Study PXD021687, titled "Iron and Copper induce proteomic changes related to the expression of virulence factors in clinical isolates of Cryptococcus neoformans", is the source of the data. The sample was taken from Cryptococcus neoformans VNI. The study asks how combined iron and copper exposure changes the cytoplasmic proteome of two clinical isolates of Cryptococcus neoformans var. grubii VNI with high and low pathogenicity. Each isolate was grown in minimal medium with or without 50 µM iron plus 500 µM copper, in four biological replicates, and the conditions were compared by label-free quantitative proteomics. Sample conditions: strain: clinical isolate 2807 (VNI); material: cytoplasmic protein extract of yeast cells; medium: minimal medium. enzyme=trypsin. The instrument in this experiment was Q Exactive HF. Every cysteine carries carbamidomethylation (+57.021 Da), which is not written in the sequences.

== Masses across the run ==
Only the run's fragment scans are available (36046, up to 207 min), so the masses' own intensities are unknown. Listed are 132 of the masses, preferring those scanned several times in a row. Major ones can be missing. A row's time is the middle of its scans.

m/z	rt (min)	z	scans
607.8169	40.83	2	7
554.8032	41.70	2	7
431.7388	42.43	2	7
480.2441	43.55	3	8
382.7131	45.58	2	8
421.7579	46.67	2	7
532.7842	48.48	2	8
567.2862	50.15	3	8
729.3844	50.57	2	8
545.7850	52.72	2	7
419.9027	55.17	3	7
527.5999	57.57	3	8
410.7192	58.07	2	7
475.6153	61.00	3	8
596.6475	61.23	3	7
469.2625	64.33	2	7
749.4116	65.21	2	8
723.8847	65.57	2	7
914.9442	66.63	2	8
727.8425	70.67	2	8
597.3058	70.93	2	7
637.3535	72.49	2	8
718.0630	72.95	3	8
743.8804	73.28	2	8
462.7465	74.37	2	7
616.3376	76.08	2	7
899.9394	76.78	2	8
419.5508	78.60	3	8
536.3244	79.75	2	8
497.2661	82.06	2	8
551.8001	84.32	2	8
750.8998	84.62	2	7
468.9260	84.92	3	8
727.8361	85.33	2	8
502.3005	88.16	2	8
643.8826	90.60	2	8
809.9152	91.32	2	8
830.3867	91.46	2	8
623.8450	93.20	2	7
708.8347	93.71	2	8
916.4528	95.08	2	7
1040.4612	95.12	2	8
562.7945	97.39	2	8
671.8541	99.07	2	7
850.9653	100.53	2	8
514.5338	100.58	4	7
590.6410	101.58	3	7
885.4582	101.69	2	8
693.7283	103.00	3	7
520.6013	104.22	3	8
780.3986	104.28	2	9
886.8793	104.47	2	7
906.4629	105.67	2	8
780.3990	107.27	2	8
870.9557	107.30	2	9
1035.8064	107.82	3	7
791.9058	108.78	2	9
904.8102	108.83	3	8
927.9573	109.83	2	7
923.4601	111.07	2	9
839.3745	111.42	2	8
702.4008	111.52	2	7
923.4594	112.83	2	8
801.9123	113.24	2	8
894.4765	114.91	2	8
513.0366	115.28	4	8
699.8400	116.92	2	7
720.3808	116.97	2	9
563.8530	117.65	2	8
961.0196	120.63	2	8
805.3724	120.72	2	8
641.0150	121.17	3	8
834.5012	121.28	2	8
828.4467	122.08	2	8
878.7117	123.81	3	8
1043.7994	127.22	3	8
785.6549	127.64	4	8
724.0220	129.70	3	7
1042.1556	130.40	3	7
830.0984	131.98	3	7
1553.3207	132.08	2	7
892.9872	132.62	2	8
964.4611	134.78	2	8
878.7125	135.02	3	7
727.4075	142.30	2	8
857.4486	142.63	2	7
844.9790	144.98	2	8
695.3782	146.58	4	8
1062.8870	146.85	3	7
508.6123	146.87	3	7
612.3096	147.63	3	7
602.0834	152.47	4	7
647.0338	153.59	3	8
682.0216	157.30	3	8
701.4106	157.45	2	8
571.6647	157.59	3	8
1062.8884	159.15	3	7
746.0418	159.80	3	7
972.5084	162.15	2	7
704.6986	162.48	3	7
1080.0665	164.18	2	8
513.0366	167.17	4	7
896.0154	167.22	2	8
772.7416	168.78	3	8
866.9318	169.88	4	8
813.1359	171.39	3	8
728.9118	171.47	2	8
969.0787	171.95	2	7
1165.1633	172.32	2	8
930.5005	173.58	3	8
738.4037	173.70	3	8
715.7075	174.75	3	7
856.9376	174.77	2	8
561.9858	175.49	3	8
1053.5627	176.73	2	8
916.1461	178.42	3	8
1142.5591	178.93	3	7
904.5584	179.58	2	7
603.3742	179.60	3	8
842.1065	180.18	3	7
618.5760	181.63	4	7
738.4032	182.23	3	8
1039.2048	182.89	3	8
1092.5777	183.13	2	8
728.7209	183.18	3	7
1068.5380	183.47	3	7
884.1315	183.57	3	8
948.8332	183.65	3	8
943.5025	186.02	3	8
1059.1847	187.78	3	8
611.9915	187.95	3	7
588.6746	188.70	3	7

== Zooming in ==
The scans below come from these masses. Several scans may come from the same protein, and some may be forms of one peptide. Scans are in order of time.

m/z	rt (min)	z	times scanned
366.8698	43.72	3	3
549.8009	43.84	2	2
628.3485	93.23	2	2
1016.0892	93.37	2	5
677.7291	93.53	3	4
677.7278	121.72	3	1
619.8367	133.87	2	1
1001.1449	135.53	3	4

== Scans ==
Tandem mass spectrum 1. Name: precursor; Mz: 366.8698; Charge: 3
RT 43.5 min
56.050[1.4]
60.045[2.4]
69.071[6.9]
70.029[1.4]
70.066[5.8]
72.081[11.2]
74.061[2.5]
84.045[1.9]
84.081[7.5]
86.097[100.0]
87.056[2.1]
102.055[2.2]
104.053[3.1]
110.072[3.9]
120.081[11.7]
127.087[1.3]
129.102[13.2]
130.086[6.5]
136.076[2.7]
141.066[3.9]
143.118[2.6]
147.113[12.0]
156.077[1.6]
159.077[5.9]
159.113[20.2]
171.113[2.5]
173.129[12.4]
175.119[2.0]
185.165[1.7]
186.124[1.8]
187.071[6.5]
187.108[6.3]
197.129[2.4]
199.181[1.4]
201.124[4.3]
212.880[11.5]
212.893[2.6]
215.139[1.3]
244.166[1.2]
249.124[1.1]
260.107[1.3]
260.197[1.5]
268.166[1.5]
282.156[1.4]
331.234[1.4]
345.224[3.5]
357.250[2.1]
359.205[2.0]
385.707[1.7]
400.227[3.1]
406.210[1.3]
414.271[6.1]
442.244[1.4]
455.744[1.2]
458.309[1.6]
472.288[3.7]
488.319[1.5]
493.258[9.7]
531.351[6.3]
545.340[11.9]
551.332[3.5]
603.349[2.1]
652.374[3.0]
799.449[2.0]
Suggested sequence: IGEFTHGPLK
Match confidence: 99%
Fragment ions: y1+ (147.113); y1++ (74.061); y2+ (260.197); y3+ (357.250); y4+ (414.271); y5+ (551.332); y6+ (652.374); y7+ (799.449); y7++ (400.227); y9++ (493.258); b2+ (171.113); y1-H2O+ (129.102); y1-NH3+ (130.086); y8-H2O++ (455.744); a2+ (143.118); int. GE-CO (159.077); int. GE (187.071); int. FT (249.124); int. GPL (268.166); Imm-P (70.066); Imm-E-H2O (84.045); Imm-K-NH3 (84.081); Imm-L/I (86.097); Imm-E (102.055); Imm-H (110.072); Imm-F (120.081)

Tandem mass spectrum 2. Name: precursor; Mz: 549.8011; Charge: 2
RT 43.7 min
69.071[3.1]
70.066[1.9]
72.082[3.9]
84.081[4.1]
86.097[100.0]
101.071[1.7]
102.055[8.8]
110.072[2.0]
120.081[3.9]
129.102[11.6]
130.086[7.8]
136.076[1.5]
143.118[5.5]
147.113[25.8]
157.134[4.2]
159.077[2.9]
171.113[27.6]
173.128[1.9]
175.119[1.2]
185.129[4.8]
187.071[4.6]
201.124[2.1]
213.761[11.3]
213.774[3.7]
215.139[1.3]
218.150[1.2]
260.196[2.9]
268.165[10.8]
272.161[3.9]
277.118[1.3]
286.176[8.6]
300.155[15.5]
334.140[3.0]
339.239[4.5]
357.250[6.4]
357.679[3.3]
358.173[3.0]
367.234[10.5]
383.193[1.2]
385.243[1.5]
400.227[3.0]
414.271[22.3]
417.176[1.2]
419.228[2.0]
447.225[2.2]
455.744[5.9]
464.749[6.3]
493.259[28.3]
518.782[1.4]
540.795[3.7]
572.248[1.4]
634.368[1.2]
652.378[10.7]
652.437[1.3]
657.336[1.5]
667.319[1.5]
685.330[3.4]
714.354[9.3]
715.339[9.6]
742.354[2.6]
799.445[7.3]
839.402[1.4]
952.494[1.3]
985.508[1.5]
The same neutral mass as scan 1, in a different charge state and at about the same time. The peaks in common include scan 1's y1+, y2+, y3+, y4+, y6+, y7+, y7++ and y9++.
Suggested sequence: IGEFTHGPLK
Match confidence: 99%
Fragment ions: y1+ (147.113); y2+ (260.196); y3+ (357.250); y4+ (414.271); y6+ (652.378); y7+ (799.445); y7++ (400.227); y8++ (464.749); y9+ (985.508); y9++ (493.259); b2+ (171.113); b3+ (300.155); b4+ (447.225); b6+ (685.330); b7+ (742.354); b8+ (839.402); b9+ (952.494); y1-H2O+ (129.102); y1-NH3+ (130.086); y3-H2O+ (339.239); y6-H2O+ (634.368); y8-H2O++ (455.744); b6-H2O+ (667.319); a2+ (143.118); a3+ (272.161); a4+ (419.228); a6+ (657.336); a7+ (714.354); precursor-H2O++ (540.795); int. GE-CO (159.077); int. GE (187.071); int. GPL (268.165); int. EF (277.118); int. GEF (334.140); Imm-P (70.066); Imm-K-NH3 (84.081); Imm-L/I (86.097); Imm-E (102.055); Imm-H (110.072); Imm-F (120.081)

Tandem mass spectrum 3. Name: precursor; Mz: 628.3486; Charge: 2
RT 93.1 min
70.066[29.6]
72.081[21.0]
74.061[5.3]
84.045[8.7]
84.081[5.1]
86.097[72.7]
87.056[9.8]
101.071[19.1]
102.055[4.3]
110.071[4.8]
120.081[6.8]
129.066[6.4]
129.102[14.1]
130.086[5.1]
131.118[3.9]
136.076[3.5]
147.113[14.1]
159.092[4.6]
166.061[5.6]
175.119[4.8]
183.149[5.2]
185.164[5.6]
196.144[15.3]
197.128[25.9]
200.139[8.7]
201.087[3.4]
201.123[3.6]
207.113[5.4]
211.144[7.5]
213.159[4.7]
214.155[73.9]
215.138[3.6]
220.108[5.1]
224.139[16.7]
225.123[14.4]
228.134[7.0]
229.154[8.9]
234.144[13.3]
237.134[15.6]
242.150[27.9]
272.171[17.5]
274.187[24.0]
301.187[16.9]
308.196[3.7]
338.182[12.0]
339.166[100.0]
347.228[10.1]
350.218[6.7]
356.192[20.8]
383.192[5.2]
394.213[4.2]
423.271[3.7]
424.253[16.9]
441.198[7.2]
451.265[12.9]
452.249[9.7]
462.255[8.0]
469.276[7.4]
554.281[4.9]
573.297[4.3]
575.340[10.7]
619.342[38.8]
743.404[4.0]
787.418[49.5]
Suggested sequence: QINLPDLDLSK
Match confidence: 99%
Fragment ions: y1+ (147.113); y2+ (234.144); y3+ (347.228); y4+ (462.255); y5+ (575.340); y7+ (787.418); y7++ (394.213); b2+ (242.150); b3+ (356.192); b4+ (469.276); y1-H2O+ (129.102); y1-NH3+ (130.086); b2-H2O+ (224.139); b2-NH3+ (225.123); b3-H2O+ (338.182); b3-NH3+ (339.166); b4-H2O+ (451.265); b4-NH3+ (452.249); a1+ (101.071); a2+ (214.155); precursor-H2O++ (619.342); int. LP-CO (183.149); int. IN-CO (200.139); int. LS (201.123); int. LP (211.144); int. IN (228.134); int. PDLD (441.198); int. PDLDL (554.281); Imm-P (70.066); Imm-Q-NH3 (84.045); Imm-K-NH3 (84.081); Imm-L/I (86.097); Imm-N (87.056)

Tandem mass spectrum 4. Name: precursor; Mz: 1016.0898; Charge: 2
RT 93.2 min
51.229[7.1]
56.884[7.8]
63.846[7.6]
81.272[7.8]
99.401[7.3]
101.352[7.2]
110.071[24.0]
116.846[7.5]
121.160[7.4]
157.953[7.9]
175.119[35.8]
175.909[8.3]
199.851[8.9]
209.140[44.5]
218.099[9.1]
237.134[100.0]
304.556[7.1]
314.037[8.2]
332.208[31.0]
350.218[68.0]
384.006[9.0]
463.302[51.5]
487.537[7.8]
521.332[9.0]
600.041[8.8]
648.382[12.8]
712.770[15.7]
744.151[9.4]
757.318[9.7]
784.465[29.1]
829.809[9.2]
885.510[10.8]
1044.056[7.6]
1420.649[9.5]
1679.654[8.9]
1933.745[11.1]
Suggested sequence: HVILGQNAILSTPAGSALIR
Match confidence: 90%
Fragment ions: y1+ (175.119); y8+ (784.465); y9+ (885.510); b2+ (237.134); b3+ (350.218); b4+ (463.302); b6+ (648.382); b3-H2O+ (332.208); a2+ (209.140); Imm-H (110.071)

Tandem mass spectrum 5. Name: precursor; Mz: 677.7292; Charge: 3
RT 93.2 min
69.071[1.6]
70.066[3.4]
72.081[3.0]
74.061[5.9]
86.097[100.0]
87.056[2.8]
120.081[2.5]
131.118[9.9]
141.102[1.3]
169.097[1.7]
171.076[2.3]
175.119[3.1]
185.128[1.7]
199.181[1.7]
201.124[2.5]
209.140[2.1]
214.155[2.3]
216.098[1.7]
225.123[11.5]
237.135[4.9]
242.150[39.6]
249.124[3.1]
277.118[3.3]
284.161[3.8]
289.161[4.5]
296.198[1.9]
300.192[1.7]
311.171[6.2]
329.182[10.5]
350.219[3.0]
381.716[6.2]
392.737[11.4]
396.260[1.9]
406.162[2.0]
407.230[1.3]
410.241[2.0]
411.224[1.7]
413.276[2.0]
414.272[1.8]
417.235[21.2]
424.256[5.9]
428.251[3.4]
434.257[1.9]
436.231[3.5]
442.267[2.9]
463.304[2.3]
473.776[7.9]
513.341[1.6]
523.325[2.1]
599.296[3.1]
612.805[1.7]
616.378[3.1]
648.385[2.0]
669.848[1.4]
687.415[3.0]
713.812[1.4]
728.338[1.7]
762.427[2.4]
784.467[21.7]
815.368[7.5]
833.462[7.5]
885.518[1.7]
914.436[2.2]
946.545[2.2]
The same neutral mass as scan 4, in a different charge state and at about the same time. The peaks in common include scan 4's b2+, b3+, b4+, b6+, y1+, y8+ and y9+.
Suggested sequence: HVILGQNAILSTPAGSALIR
Match confidence: 99%
Fragment ions: y1+ (175.119); y6+ (616.378); y7+ (687.415); y8+ (784.467); y8++ (392.737); y9+ (885.518); b2+ (237.135); b3+ (350.219); b4+ (463.304); b6+ (648.385); b7+ (762.427); b7++ (381.716); b8+ (833.462); b8++ (417.235); b9+ (946.545); b9++ (473.776); y9-H2O++ (434.257); a2+ (209.140); int. PA-CO (141.102); int. PA (169.097); int. AI (185.128); int. LS (201.124); int. AGS (216.098); Imm-P (70.066); Imm-V (72.081); Imm-T (74.061); Imm-L/I (86.097); Imm-N (87.056)
Another precursor seems to contribute: IQSLVSEYFGGR, charge 2, m/z 678.35; its peaks: b2+ (242.150); y3+ (289.161); b3+ (329.182); y4+ (436.231); b4+ (442.267); y5+ (599.296); y6+ (728.338); y7+ (815.368); y8+ (914.436)

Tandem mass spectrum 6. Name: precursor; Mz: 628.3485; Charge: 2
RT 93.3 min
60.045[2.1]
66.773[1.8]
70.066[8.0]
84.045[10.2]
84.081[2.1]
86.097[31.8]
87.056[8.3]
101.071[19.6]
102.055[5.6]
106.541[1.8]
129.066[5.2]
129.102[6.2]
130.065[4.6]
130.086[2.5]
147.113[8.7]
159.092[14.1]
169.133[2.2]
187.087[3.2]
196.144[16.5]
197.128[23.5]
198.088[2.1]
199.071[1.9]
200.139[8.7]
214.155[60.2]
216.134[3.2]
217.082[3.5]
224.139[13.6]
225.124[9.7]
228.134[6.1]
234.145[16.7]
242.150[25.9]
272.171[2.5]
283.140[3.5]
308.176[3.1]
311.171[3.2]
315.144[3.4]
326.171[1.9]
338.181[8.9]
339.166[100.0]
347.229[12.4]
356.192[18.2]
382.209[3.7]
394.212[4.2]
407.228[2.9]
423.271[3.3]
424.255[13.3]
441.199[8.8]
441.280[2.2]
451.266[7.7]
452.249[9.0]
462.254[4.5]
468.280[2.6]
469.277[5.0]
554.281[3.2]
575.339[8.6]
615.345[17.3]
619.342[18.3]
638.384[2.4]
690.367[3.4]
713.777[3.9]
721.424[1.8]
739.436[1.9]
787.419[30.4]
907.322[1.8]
The same precursor as scan 3 and at about the same time. The peaks in common include scan 3's b4+, y1+, y2+, y3+, y4+, y5+, y7+ and y7++.
Suggested sequence: QINLPDLDLSK
Match confidence: 99%
Fragment ions: y1+ (147.113); y2+ (234.145); y3+ (347.229); y4+ (462.254); y5+ (575.339); y6+ (690.367); y7+ (787.419); y7++ (394.212); b2+ (242.150); b3+ (356.192); b4+ (469.277); y1-H2O+ (129.102); y1-NH3+ (130.086); y2-H2O+ (216.134); b2-H2O+ (224.139); b2-NH3+ (225.124); b3-H2O+ (338.181); b3-NH3+ (339.166); b4-H2O+ (451.266); b4-NH3+ (452.249); a1+ (101.071); a2+ (214.155); a4+ (441.280); precursor-H2O++ (619.342); int. IN-CO (200.139); int. IN (228.134); int. LPD (326.171); int. PDLD (441.199); int. PDLDL (554.281); Imm-S (60.045); Imm-P (70.066); Imm-Q-NH3 (84.045); Imm-K-NH3 (84.081); Imm-L/I (86.097); Imm-N (87.056)

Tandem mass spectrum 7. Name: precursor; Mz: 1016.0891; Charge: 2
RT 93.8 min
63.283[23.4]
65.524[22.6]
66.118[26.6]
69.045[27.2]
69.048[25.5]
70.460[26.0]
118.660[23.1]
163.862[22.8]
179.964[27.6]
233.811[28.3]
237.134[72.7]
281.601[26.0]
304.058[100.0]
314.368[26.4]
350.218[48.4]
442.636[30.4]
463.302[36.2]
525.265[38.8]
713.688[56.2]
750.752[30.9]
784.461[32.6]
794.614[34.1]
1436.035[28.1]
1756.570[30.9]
Same precursor as scan 4. The peaks in common include that scan's b2+, b3+, b4+ and y8+.
Suggested sequence: HVILGQNAILSTPAGSALIR
Match confidence: 60%
Fragment ions: y8+ (784.461); b2+ (237.134); b3+ (350.218); b4+ (463.302)

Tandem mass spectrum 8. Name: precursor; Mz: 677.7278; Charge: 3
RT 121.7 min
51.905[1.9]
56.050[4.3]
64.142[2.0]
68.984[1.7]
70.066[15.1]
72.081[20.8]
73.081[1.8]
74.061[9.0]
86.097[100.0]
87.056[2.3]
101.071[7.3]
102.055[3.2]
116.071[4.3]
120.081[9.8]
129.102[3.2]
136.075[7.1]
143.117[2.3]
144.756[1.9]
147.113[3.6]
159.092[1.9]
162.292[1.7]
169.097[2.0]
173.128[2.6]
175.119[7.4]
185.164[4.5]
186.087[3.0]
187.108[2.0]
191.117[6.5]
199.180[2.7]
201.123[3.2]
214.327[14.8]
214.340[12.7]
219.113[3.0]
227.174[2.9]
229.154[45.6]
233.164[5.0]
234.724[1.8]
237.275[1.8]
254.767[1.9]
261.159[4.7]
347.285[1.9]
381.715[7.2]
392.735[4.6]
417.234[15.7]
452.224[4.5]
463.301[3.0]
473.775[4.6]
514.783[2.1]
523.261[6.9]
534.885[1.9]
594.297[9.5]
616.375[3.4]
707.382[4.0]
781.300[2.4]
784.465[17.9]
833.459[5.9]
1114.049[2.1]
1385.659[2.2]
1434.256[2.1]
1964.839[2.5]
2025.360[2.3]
Same neutral mass as scan 4, in a different charge state, but 29 min later. Recurring here: that scan's b4+, y1+ and y8+.
Suggested sequence: HVILGQNAILSTPAGSALIR
Match confidence: 90%
Fragment ions: y1+ (175.119); y6+ (616.375); y8+ (784.465); y8++ (392.735); b4+ (463.301); b7++ (381.715); b8+ (833.459); b8++ (417.234); b9++ (473.775); int. PA (169.097); int. LS-CO (173.128); int. GQ (186.087); int. IL-CO (199.180); int. LS (201.123); int. IL (227.174); Imm-P (70.066); Imm-V (72.081); Imm-T (74.061); Imm-L/I (86.097); Imm-N (87.056); Imm-Q (101.071)

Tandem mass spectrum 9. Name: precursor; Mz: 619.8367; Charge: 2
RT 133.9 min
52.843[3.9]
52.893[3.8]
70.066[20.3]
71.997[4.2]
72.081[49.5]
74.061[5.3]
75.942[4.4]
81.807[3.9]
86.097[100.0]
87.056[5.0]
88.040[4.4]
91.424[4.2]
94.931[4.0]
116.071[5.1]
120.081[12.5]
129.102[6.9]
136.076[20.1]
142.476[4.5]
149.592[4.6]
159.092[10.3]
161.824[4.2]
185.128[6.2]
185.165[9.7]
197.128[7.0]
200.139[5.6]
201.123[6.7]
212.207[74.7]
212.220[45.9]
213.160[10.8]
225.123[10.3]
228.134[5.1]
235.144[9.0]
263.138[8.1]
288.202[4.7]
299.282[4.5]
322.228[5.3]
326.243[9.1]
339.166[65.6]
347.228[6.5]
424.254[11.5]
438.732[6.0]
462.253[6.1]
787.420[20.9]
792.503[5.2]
Relative to scan 6, the neutral mass is about 17.02 Da lighter. Shared peaks include that scan's y3+, y4+ and y7+. Shifted by that mass: scan 6's b2+ to 225.123, b3+ to 339.166.
Suggested sequence: [Gln->pyro-Glu]-QINLPDLDLSK
Match confidence: 99%
Fragment ions: y3+ (347.228); y4+ (462.253); y7+ (787.420); b2+ (225.123); b3+ (339.166); y1-H2O+ (129.102); a2+ (197.128); Imm-P (70.066); Imm-L/I (86.097); Imm-N (87.056); Imm-D (88.040)

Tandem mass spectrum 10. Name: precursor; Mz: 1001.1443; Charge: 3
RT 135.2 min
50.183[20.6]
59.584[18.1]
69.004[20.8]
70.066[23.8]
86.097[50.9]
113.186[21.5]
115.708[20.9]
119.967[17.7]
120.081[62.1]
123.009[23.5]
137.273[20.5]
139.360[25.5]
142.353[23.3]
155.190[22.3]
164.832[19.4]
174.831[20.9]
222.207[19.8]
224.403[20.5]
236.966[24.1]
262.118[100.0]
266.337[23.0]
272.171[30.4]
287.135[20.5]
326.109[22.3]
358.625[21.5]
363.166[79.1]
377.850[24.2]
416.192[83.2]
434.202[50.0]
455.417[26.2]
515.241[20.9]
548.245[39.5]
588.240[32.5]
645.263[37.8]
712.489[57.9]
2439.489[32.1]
Suggested sequence: FNTANGGPAPEDVTNAIHEIADSIQEYK
Match confidence: 60%
Fragment ions: b2+ (262.118); b3+ (363.166); b4+ (434.202); b5+ (548.245); b4-H2O+ (416.192); b6-NH3+ (588.240); b7-NH3+ (645.263); int. NTA (287.135); Imm-P (70.066); Imm-L/I (86.097); Imm-F (120.081)

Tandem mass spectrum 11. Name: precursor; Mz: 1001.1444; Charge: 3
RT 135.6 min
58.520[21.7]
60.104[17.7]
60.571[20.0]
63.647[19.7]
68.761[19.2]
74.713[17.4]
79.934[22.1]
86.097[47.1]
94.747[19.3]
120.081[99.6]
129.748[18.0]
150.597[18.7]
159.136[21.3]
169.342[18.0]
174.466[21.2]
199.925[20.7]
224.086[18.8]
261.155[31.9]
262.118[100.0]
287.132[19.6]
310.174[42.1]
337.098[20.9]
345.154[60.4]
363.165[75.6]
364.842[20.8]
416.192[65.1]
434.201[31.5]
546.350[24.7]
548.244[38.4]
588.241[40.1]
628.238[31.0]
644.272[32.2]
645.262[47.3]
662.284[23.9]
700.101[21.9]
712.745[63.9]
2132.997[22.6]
Suggested sequence: FNTANGGPAPEDVTNAIHEIADSIQEYK
Match confidence: 60%
Fragment ions: y2+ (310.174); b2+ (262.118); b3+ (363.165); b4+ (434.201); b5+ (548.244); b7+ (662.284); b3-H2O+ (345.154); b4-H2O+ (416.192); b6-NH3+ (588.241); b7-H2O+ (644.272); b7-NH3+ (645.262); int. NTA (287.132); Imm-L/I (86.097); Imm-F (120.081)

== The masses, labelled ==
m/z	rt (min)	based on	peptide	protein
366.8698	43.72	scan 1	IGEFTHGPLK	phosphoglucomutase (alpha-D-glucose-1,6-bisphosphate-dependent) (J9W313)
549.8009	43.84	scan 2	IGEFTHGPLK	phosphoglucomutase (alpha-D-glucose-1,6-bisphosphate-dependent) (J9W313)
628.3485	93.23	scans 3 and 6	QINLPDLDLSK	phosphoglucomutase (alpha-D-glucose-1,6-bisphosphate-dependent) (J9W313)
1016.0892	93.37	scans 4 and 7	HVILGQNAILSTPAGSALIR	phosphoglucomutase (alpha-D-glucose-1,6-bisphosphate-dependent) (J9W313)
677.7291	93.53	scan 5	HVILGQNAILSTPAGSALIR	phosphoglucomutase (alpha-D-glucose-1,6-bisphosphate-dependent) (J9W313)
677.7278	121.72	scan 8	HVILGQNAILSTPAGSALIR	phosphoglucomutase (alpha-D-glucose-1,6-bisphosphate-dependent) (J9W313)
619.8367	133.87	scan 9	[Gln->pyro-Glu]-QINLPDLDLSK	phosphoglucomutase (alpha-D-glucose-1,6-bisphosphate-dependent) (J9W313)
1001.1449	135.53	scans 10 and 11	FNTANGGPAPEDVTNAIHEIADSIQEYK (uncertain)	phosphoglucomutase (alpha-D-glucose-1,6-bisphosphate-dependent) (J9W313), if the peptide is right

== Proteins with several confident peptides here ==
- Scans 1, 2, 3, 4, 5, 6, 8 and 9: 3 peptides of phosphoglucomutase (alpha-D-glucose-1,6-bisphosphate-dependent) (CNAG_06313, J9W313). These scans cover residues 83-102 and 157-177 of its 561 residues. Scans 7, 10 and 11 may belong here too.